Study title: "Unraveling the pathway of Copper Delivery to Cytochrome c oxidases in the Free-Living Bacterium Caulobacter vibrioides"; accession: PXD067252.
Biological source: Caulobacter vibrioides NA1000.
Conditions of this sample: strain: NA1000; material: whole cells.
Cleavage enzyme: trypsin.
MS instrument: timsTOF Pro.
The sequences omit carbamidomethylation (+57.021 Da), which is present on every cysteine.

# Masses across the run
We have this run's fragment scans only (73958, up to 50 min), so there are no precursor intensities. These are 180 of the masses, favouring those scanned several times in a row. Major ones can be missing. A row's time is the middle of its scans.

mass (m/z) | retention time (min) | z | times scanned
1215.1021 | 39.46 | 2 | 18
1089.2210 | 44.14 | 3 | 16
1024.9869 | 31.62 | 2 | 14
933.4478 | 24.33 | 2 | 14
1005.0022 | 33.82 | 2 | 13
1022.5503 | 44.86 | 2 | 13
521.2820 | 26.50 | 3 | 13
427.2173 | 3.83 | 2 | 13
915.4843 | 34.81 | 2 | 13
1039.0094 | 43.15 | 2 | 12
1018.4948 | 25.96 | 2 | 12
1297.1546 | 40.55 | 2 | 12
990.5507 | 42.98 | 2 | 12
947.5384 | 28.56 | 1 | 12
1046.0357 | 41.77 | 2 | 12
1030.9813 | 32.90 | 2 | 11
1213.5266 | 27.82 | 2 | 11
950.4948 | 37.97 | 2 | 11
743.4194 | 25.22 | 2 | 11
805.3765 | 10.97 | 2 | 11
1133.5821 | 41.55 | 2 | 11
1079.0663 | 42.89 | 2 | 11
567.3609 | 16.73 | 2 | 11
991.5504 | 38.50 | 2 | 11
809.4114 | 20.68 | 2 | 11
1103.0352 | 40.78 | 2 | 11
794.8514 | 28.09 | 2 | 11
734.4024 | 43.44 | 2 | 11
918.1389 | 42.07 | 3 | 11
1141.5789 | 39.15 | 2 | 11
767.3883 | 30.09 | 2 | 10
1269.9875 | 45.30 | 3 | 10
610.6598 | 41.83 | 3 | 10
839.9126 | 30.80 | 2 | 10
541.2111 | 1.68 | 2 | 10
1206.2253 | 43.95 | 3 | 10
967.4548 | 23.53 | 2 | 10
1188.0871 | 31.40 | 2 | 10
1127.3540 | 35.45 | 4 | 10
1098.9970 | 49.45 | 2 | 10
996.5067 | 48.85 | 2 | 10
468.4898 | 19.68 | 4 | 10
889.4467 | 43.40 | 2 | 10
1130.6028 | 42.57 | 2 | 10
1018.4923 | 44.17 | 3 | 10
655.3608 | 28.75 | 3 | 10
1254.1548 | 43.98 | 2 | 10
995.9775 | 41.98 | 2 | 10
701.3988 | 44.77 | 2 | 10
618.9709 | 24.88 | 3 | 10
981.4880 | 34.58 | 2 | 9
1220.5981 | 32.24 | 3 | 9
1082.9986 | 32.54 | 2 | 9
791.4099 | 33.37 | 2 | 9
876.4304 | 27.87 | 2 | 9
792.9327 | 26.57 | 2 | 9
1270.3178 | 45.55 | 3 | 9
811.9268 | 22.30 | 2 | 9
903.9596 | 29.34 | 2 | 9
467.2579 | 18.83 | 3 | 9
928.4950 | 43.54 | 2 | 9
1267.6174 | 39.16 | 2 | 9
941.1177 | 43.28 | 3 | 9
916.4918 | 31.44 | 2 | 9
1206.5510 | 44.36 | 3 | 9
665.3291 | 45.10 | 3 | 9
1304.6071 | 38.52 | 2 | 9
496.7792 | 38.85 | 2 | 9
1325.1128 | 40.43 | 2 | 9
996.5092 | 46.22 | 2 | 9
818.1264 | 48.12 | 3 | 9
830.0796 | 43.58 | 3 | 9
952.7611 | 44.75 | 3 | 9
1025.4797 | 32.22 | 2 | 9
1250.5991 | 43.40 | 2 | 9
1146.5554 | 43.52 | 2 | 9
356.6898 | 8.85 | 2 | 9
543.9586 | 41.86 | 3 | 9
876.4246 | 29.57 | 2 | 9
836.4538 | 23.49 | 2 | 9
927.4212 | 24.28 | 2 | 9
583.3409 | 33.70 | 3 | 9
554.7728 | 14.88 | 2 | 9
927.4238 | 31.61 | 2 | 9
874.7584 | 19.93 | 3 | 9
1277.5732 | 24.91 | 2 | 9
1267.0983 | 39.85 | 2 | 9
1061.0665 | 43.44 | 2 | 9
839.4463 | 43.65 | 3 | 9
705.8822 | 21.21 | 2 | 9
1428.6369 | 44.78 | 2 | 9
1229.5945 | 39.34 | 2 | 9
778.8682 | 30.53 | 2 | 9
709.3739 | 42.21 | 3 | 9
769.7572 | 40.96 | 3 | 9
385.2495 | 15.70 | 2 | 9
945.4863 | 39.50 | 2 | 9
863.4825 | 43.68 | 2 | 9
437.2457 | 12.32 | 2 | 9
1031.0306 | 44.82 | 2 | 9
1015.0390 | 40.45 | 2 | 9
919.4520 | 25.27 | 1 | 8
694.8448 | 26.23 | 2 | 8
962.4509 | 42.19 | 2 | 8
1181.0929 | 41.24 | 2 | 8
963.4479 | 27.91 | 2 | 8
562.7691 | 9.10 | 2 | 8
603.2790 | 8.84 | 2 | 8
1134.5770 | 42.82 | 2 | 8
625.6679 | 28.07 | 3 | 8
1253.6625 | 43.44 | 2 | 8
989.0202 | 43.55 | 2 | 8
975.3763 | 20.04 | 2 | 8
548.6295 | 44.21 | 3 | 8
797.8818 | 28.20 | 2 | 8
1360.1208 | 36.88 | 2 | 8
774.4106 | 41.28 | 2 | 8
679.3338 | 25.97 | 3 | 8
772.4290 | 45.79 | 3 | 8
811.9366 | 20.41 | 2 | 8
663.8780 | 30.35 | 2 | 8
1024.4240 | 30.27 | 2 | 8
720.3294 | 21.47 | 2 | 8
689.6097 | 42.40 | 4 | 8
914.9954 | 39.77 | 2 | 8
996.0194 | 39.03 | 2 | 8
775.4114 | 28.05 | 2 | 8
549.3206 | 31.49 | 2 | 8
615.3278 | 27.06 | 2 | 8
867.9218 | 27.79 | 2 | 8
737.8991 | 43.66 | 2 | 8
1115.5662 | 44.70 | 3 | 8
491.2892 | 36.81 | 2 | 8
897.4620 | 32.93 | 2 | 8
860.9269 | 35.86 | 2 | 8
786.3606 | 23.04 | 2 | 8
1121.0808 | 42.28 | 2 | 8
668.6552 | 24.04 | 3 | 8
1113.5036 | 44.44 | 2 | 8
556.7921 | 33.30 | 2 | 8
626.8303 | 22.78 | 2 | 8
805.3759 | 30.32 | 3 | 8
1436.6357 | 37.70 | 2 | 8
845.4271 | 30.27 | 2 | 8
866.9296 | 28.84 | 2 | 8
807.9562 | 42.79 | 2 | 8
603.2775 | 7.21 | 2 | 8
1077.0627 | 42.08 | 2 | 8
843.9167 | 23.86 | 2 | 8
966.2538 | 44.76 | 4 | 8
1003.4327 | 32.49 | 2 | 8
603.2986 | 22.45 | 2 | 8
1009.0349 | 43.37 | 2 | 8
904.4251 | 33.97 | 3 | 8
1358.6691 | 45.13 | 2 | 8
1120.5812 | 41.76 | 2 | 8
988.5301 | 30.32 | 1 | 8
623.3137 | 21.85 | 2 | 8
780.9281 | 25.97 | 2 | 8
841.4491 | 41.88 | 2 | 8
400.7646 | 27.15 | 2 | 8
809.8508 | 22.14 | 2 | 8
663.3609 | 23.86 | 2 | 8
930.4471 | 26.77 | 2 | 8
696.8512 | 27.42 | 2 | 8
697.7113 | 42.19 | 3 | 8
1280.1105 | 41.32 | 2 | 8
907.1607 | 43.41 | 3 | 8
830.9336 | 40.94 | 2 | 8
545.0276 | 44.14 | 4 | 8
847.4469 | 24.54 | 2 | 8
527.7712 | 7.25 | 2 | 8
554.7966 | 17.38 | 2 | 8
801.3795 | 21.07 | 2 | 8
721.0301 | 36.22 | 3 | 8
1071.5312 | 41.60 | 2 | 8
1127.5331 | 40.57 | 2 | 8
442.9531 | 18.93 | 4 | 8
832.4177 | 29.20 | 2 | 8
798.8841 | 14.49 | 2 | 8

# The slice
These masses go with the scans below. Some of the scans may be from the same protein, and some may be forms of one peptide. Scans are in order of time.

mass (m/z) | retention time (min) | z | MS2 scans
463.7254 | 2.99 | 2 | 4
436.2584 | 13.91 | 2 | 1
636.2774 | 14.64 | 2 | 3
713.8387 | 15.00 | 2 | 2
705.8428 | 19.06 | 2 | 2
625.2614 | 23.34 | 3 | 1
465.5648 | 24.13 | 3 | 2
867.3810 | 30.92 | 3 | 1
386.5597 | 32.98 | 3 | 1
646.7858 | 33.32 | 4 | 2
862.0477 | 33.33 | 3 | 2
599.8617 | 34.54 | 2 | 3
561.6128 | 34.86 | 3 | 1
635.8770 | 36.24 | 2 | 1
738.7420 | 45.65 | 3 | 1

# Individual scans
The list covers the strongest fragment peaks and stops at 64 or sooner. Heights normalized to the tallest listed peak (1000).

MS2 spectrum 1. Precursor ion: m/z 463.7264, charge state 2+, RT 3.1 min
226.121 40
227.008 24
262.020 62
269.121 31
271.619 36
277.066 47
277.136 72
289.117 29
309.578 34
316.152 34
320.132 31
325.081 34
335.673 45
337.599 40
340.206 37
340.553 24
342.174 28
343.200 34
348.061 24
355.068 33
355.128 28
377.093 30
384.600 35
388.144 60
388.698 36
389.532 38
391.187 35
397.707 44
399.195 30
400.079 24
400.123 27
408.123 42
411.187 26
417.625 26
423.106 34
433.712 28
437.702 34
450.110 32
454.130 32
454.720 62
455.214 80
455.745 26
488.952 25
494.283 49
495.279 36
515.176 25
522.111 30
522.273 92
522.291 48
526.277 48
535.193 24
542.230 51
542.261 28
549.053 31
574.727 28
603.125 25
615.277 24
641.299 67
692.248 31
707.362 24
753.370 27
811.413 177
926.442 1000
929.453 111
Possible sequences:
  ERVHRDD, very likely, 90%
Source protein: RNA polymerase-binding transcription factor DksA (dksA, B8H0C0)
Marked peaks:
  269.121 b2-NH3
  271.619 y4^2+
  388.144 y3-NH3
  388.698 b6-NH3^2+
  454.720 parent-H2O^2+
  455.214 parent-NH3^2+
  494.283 a4
  522.273 b4
  542.230 y4
  641.299 y5
  926.442 parent

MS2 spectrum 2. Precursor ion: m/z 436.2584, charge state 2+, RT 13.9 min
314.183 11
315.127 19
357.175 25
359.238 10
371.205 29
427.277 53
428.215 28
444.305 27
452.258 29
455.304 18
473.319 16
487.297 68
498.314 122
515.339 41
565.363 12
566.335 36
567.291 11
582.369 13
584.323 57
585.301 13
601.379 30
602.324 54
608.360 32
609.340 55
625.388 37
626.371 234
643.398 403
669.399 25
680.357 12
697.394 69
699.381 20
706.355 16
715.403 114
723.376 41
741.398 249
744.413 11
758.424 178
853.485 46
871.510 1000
Possible sequences:
  IDQALRR, very likely, 90%
Source protein: RNA polymerase-binding transcription factor DksA (dksA, B8H0C0)
Marked peaks:
  315.127 int. DQA
  357.175 b3
  371.205 y6-NH3^2+
  427.277 y3-NH3
  428.215 b4
  444.305 y3
  498.314 y4-NH3
  515.339 y4
  626.371 y5-NH3
  643.398 y5
  669.399 a6
  697.394 b6
  741.398 y6-NH3
  758.424 y6
  871.510 parent

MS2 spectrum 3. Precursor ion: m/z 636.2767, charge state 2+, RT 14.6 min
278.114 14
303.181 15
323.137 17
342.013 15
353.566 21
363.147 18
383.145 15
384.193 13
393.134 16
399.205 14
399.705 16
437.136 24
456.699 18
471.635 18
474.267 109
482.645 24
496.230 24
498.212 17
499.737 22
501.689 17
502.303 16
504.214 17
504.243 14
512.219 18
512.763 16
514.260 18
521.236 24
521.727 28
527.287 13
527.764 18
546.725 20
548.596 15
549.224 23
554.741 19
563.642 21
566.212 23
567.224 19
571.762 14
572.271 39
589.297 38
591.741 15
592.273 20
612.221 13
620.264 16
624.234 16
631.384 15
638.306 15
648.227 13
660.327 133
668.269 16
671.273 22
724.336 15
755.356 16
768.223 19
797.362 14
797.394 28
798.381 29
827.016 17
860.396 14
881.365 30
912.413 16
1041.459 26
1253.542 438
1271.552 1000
Possible sequences:
  ETEN[Deamidated]HADLADR, near certain, 99%
Source protein: RNA polymerase-binding transcription factor DksA (dksA, B8H0C0)
Marked peaks:
  399.205 y7^2+
  474.267 y4
  512.219 y9-H2O^2+
  521.236 y9^2+
  549.224 b10^2+
  571.762 y10^2+
  572.271 y5-NH3
  589.297 y5
  612.221 b5
  660.327 y6
  797.394 y7
  912.413 y8
  1041.459 y9
  1271.552 parent

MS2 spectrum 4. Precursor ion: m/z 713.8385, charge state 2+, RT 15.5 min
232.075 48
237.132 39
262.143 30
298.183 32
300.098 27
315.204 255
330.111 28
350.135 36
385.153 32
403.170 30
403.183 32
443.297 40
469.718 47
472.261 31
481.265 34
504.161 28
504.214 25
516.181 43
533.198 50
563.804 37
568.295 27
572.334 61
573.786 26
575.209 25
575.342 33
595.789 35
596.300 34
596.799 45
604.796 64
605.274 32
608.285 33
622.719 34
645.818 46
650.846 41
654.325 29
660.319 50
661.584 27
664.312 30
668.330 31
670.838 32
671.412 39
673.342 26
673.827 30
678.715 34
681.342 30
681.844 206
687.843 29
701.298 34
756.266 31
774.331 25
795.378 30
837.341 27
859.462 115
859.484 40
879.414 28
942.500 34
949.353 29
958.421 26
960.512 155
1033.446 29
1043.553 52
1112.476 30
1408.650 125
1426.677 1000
Possible sequences:
  M[Oxidation]ATM[Oxidation]TGMVEKPAK, near certain, 99%
Source protein: UTP--glucose-1-phosphate uridylyltransferase (CCNA_03752, A0A0H3CCD6)
Marked peaks:
  315.204 y3
  350.135 int. TM[Oxidation]T
  443.297 y4
  572.334 y5
  595.789 y11-H2O^2+
  596.300 y11-NH3^2+
  596.799 y11-NH3^2+ M+1
  604.796 y11^2+
  605.274 b11^2+
  671.412 y6
  756.266 b7
  837.341 b8-H2O
  859.462 y8
  942.500 y9-H2O
  960.512 y9
  1043.553 y10-CH4SO
  1112.476 b10
  1426.677 parent

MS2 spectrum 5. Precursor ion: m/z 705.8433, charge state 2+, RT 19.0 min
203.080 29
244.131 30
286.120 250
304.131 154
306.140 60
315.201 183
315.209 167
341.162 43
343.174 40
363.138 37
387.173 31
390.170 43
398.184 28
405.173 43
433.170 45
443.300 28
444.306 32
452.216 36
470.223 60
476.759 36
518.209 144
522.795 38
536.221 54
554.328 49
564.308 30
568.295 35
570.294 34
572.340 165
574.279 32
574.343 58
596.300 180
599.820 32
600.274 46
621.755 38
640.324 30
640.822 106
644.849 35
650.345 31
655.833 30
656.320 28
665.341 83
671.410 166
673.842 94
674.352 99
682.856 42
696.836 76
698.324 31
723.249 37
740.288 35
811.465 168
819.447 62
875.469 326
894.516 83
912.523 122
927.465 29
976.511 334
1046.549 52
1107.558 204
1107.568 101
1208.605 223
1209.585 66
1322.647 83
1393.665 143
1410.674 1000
Relative to scan 4, this peptide measures about 15.99 Da lighter. Recurring here: that scan's y3, y4, y5 and y6. Moved by the same mass: scan 4's b7 to 740.288.
Possible sequences:
  MATMTGM[Oxidation]VEKPAK, near certain, 99%
Source protein: UTP--glucose-1-phosphate uridylyltransferase (CCNA_03752, A0A0H3CCD6)
Marked peaks:
  286.120 b3-H2O
  304.131 b3
  315.201 y3
  443.300 y4
  518.209 b5-H2O
  536.221 b5
  554.328 y5-H2O
  572.340 y5
  596.300 y11-NH3^2+
  640.324 y12^2+
  671.410 y6
  673.842 parent-CH4SO^2+
  696.836 parent-H2O^2+
  740.288 b7
  811.465 y8-CH4SO
  875.469 y8
  912.523 y9-CH4SO
  976.511 y9
  1107.558 y10
  1208.605 y11
  1410.674 parent

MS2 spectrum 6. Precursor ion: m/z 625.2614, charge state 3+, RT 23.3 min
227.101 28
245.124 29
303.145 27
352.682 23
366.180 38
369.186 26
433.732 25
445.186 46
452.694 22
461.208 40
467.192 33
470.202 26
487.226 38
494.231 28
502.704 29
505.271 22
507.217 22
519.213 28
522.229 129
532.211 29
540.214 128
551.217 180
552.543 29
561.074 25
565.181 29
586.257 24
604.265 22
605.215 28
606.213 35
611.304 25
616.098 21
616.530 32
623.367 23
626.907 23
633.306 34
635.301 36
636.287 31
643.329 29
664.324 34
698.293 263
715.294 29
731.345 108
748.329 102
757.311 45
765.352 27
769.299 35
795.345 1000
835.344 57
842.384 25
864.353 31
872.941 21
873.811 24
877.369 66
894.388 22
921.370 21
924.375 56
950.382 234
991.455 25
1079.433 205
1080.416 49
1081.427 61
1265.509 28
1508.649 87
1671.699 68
Possible sequences:
  SDYRPSEDEPFM[Oxidation]NDR, near certain, 99%
Source protein: RNA polymerase-binding transcription factor DksA (dksA, B8H0C0)
Marked peaks:
  227.101 int. EP
  467.192 b8-NH3^2+
  487.226 y4-CH4SO
  494.231 a4
  522.229 b4
  540.214 b9^2+
  551.217 y4
  698.293 y5
  731.345 y6-CH4SO
  795.345 y6
  835.344 b7
  924.375 y7
  950.382 b8
  1079.433 b9
  1508.649 y12
  1671.699 y13

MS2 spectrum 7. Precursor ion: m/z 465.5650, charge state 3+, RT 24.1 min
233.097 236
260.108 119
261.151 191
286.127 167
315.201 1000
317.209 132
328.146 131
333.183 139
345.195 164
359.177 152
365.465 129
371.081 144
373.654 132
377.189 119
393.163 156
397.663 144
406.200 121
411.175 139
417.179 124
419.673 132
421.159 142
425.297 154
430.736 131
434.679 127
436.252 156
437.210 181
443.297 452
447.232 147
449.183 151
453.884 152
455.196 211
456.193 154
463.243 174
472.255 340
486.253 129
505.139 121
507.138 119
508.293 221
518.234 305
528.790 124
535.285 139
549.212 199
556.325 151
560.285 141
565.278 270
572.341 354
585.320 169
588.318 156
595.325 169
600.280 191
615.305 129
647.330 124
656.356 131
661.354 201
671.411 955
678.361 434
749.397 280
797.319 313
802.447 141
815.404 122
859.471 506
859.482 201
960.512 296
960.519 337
Against scan 5, this peptide measures about 16.00 Da lighter. Shared peaks include that scan's y3, y4, y5 and y6. Moved by the same mass: that scan's y8 to 859.471, y9 to 960.519.
Possible sequences:
  MATMTGMVEKPAK, near certain, 99%
Source protein: UTP--glucose-1-phosphate uridylyltransferase (CCNA_03752, A0A0H3CCD6)
Marked peaks:
  286.127 b3-H2O
  315.201 y3
  417.179 int. GMVE
  421.159 int. MTGM
  443.297 y4
  472.255 y9-NH3^2+
  572.341 y5
  671.411 y6
  802.447 y7
  859.471 y8
  960.519 y9

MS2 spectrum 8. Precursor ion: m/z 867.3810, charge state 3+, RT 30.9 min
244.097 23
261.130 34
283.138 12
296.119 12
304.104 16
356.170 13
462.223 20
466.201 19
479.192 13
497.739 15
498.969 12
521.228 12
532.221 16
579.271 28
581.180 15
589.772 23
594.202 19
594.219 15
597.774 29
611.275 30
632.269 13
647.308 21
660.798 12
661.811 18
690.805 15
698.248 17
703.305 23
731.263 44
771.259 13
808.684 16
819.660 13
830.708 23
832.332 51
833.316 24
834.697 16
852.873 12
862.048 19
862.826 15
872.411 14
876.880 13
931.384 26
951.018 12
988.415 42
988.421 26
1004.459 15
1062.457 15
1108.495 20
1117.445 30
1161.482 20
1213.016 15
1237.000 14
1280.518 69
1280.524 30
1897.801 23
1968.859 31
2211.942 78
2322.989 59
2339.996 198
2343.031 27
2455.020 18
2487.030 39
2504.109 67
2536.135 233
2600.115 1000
Possible sequences:
  LM[Oxidation]QDQAFHAYVYEGVTHDCGDK, near certain, 99%
Source protein: UTP--glucose-1-phosphate uridylyltransferase (CCNA_03752, A0A0H3CCD6)
Marked peaks:
  261.130 b2
  356.170 int. AFH
  466.201 y8^2+
  479.192 y4
  521.228 b9-NH3^2+
  594.219 y5
  611.275 b10^2+
  632.269 b5
  660.798 b11^2+
  703.305 b6
  832.332 y7
  931.384 y8
  988.415 y9
  1117.445 y10
  1161.482 b20-NH3^2+
  1280.524 y11
  1897.801 y16
  1968.859 y17
  2211.942 y19
  2322.989 y20-NH3
  2339.996 y20
  2487.030 y21
  2600.115 parent

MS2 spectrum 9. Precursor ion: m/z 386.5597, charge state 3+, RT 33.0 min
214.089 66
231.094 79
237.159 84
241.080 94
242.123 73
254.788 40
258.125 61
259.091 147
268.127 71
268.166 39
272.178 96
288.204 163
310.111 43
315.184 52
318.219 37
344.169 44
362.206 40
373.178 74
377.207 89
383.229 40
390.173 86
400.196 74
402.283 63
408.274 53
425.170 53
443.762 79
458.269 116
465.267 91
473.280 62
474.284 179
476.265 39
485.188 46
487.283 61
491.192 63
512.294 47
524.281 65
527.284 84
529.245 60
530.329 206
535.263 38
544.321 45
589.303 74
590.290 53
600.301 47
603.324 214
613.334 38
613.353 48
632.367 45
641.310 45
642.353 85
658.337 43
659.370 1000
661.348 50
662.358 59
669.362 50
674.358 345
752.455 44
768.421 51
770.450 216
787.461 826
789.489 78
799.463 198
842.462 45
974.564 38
Possible sequences:
  LAWKEEILR, near certain, 98%
Source protein: RNA polymerase-binding transcription factor DksA (dksA, B8H0C0)
Marked peaks:
  288.204 y2
  487.283 y7^2+
  530.329 y4
  642.353 y5-NH3
  659.370 y5
  770.450 y6-NH3
  787.461 y6

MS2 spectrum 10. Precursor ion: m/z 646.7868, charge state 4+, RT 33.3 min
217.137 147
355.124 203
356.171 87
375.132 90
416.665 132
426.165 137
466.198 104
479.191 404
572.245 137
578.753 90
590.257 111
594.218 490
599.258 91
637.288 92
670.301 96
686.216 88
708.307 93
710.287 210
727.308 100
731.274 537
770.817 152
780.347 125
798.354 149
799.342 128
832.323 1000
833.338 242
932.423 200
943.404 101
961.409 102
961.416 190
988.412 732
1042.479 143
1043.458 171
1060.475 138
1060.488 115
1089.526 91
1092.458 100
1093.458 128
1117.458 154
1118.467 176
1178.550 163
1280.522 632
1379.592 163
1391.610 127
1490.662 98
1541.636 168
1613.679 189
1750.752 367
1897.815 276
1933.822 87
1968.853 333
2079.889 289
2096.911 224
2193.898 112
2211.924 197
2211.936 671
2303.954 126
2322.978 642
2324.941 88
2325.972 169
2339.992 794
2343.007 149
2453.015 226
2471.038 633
Relative to scan 8, the neutral mass is about 16.00 Da lighter. Shared peaks include that scan's y8^2+, y9, y10, y11, y16, y17, y19 and y20. Shifted by that mass: that scan's y21 to 2471.038.
Possible sequences:
  LMQDQAFHAYVYEGVTHDCGDK, near certain, 99%
Source protein: UTP--glucose-1-phosphate uridylyltransferase (CCNA_03752, A0A0H3CCD6)
Marked peaks:
  217.137 a2
  356.171 int. AFH
  375.132 int. MQD
  416.665 y7^2+
  466.198 y8^2+
  479.191 y4
  594.218 y5
  731.274 y6
  832.323 y7
  988.412 y9
  1042.479 b9
  1117.458 y10
  1118.467 y10 M+1
  1280.522 y11
  1379.592 y12
  1613.679 y14
  1750.752 y15
  1897.815 y16
  1968.853 y17
  2079.889 y18-NH3
  2096.911 y18
  2211.936 y19
  2322.978 b20
  2339.992 y20
  2453.015 y21-H2O
  2471.038 y21

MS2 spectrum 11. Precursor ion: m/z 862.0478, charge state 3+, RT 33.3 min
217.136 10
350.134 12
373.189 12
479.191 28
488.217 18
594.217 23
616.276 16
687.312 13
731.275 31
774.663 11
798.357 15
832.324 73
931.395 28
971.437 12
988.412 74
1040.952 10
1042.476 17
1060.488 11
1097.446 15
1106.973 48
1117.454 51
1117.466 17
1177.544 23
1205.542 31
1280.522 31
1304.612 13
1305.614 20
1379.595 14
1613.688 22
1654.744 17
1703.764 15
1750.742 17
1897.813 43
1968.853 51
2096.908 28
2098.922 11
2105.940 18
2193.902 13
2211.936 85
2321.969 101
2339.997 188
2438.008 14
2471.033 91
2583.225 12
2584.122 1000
Same neutral mass as scan 10, in a different charge state and at about the same time. The peaks in common include that scan's y14, y15, y16, y17, y18, y19, y20 and y21.
Possible sequences:
  LMQDQAFHAYVYEGVTHDCGDK, near certain, 99%
Source protein: UTP--glucose-1-phosphate uridylyltransferase (CCNA_03752, A0A0H3CCD6)
Marked peaks:
  217.136 a2
  350.134 int. YEG
  373.189 b3
  479.191 y4
  488.217 b4
  594.217 y5
  616.276 b5
  687.312 b6
  731.275 y6
  832.324 y7
  931.395 y8
  971.437 b8
  988.412 y9
  1042.476 b9
  1117.454 y10
  1177.544 a10
  1205.542 b10
  1280.522 y11
  1304.612 b11
  1305.614 b11 M+1
  1379.595 y12
  1613.688 y14
  1750.742 y15
  1897.813 y16
  1968.853 y17
  2096.908 y18
  2105.940 b18
  2211.936 y19
  2321.969 y20-H2O
  2339.997 y20
  2438.008 b21
  2471.033 y21
  2584.122 parent

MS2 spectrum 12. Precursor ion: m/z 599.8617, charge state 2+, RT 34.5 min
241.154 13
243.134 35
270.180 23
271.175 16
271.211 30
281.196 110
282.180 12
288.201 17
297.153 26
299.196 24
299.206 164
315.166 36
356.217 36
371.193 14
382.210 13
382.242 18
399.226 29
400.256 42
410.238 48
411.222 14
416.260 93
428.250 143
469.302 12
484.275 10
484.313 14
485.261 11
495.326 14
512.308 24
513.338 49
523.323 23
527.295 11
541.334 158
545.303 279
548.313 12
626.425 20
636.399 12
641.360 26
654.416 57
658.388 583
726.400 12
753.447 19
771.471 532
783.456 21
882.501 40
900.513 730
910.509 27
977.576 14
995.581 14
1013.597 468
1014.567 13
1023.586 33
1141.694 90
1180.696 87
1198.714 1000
Possible sequences:
  GKIEILEQLR, near certain, 99%
Source protein: UTP--glucose-1-phosphate uridylyltransferase (CCNA_03752, A0A0H3CCD6)
Marked peaks:
  243.134 int. IE
  271.175 b5^2+
  271.211 a3
  281.196 b3-H2O
  282.180 b3-NH3
  288.201 y2
  299.206 b3
  356.217 int. IEI
  371.193 int. LEQ
  400.256 a4
  410.238 b4-H2O
  411.222 b4-NH3
  416.260 y3
  428.250 b4
  469.302 int. IEIL
  484.275 int. ILEQ
  484.313 int. KIEI
  485.261 int. EILE
  513.338 a5
  523.323 b5-H2O
  527.295 y4-H2O
  541.334 b5
  545.303 y4
  626.425 a6
  636.399 b6-H2O
  641.360 y5-NH3
  654.416 b6
  658.388 y5
  771.471 y6
  783.456 b7
  882.501 y7-H2O
  900.513 y7
  995.581 y8-H2O
  1013.597 y8
  1141.694 y9
  1198.714 parent

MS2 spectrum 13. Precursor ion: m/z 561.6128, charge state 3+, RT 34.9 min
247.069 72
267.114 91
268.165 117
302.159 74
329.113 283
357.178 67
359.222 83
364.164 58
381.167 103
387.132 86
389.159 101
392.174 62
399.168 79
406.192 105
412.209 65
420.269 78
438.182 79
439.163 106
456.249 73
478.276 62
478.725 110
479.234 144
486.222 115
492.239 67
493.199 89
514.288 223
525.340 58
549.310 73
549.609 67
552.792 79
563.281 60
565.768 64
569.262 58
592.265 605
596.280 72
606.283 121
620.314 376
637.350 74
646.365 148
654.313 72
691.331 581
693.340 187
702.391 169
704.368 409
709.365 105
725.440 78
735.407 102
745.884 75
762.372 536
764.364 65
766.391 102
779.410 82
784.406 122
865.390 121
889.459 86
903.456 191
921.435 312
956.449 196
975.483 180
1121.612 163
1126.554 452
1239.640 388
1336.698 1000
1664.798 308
Possible sequences:
  QM[Oxidation]APLGLGHAVWCAR, near certain, 99%
Source protein: UTP--glucose-1-phosphate uridylyltransferase (CCNA_03752, A0A0H3CCD6)
Marked peaks:
  268.165 int. PLG
  389.159 y3-NH3
  406.192 y3
  478.725 y8^2+
  592.265 y4
  596.280 b6-H2O
  620.314 y11^2+
  691.331 y5
  704.368 y13^2+
  709.365 b7-H2O
  762.372 y6
  766.391 b8-H2O
  784.406 b8
  903.456 b9-H2O
  956.449 y8
  975.483 b10-NH3
  1126.554 y10
  1239.640 y11
  1336.698 y12

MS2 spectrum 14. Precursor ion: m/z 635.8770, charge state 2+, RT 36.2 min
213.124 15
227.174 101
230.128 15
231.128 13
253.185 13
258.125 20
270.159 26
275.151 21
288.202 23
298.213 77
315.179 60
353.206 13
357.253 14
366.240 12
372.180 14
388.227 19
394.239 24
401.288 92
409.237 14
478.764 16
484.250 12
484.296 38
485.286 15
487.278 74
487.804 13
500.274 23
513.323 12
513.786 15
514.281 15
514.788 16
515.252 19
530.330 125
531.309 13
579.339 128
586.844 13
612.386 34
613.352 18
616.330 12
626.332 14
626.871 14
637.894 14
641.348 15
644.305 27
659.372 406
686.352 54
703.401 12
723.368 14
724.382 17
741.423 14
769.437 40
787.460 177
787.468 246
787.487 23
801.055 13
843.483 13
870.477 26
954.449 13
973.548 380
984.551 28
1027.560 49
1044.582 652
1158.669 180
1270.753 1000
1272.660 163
Against scan 9, the neutral mass is about 113.08 Da heavier. The peaks in common include scan 9's y2, y4, y5, y6 and y7^2+.
Possible sequences:
  LLAWKEEILR, near certain, 99%
Source protein: RNA polymerase-binding transcription factor DksA (dksA, B8H0C0)
Marked peaks:
  227.174 b2
  230.128 int. AW-CO
  258.125 int. AW
  288.202 y2
  298.213 b3
  372.180 int. EEI
  394.239 y6^2+
  401.288 y3
  478.764 y7-NH3^2+
  484.296 b4
  487.278 y7^2+
  500.274 int. KEEI
  513.786 y8-H2O^2+
  514.281 y8-NH3^2+
  514.788 y8-NH3^2+ M+1
  530.330 y4
  579.339 y9^2+
  612.386 b5
  626.871 parent-H2O^2+
  659.372 y5
  741.423 b6
  787.468 y6
  870.477 b7
  973.548 y7
  1027.560 y8-NH3
  1044.582 y8
  1270.753 parent

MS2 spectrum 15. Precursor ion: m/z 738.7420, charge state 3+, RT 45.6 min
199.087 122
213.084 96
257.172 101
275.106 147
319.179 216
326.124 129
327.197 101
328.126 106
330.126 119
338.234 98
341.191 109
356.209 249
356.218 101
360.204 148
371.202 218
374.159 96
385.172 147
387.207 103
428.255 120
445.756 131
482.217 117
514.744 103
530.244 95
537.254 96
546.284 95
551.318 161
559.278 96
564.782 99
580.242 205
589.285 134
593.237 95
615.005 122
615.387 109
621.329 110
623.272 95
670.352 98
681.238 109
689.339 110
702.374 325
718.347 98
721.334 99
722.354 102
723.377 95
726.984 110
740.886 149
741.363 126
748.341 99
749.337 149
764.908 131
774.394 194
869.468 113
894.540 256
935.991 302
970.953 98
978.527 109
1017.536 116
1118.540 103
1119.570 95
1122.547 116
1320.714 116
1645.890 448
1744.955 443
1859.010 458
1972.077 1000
Possible sequences:
  ELLNVVDRPILSYIVEEGR, very likely, 90%
Source protein: UTP--glucose-1-phosphate uridylyltransferase (CCNA_03752, A0A0H3CCD6)
Marked peaks:
  356.218 b3
  371.202 int. VDR
  551.318 b5-H2O
  589.285 y5
  702.374 y6
  764.908 y13-H2O^2+
  1645.890 y14
  1744.955 y15
  1859.010 y16
  1972.077 y17

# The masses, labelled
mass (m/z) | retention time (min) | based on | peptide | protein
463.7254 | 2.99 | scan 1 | ERVHRDD | dksA
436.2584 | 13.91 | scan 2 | IDQALRR | dksA
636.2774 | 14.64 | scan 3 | ETEN[Deamidated]HADLADR | dksA
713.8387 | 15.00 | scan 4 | M[Oxidation]ATM[Oxidation]TGMVEKPAK | UTP--glucose-1-phosphate uridylyltransferase (A0A0H3CCD6)
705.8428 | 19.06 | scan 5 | MATMTGM[Oxidation]VEKPAK | UTP--glucose-1-phosphate uridylyltransferase (A0A0H3CCD6)
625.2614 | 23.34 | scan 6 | SDYRPSEDEPFM[Oxidation]NDR | dksA
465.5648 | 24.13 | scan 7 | MATMTGMVEKPAK | UTP--glucose-1-phosphate uridylyltransferase (A0A0H3CCD6)
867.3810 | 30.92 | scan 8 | LM[Oxidation]QDQAFHAYVYEGVTHDCGDK | UTP--glucose-1-phosphate uridylyltransferase (A0A0H3CCD6)
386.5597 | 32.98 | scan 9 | LAWKEEILR | dksA
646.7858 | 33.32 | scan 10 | LMQDQAFHAYVYEGVTHDCGDK | UTP--glucose-1-phosphate uridylyltransferase (A0A0H3CCD6)
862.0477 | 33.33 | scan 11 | LMQDQAFHAYVYEGVTHDCGDK | UTP--glucose-1-phosphate uridylyltransferase (A0A0H3CCD6)
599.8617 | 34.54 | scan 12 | GKIEILEQLR | UTP--glucose-1-phosphate uridylyltransferase (A0A0H3CCD6)
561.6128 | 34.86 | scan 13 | QM[Oxidation]APLGLGHAVWCAR | UTP--glucose-1-phosphate uridylyltransferase (A0A0H3CCD6)
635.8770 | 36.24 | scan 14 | LLAWKEEILR | dksA
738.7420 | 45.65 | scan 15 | ELLNVVDRPILSYIVEEGR | UTP--glucose-1-phosphate uridylyltransferase (A0A0H3CCD6)

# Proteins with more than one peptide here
- Scans 1, 2, 3, 6, 9 and 14: 6 peptides of RNA polymerase-binding transcription factor DksA (dksA, B8H0C0). These scans cover residues 11-25, 34-43, 55-65, 89-95 and 136-142 of its 142 residues.
- Scans 4, 5, 7, 8, 10, 11, 12, 13 and 15: 5 peptides of UTP--glucose-1-phosphate uridylyltransferase (CCNA_03752, A0A0H3CCD6). These scans cover residues 35-53, 89-98, 112-126, 191-203 and 246-267 of its 298 residues.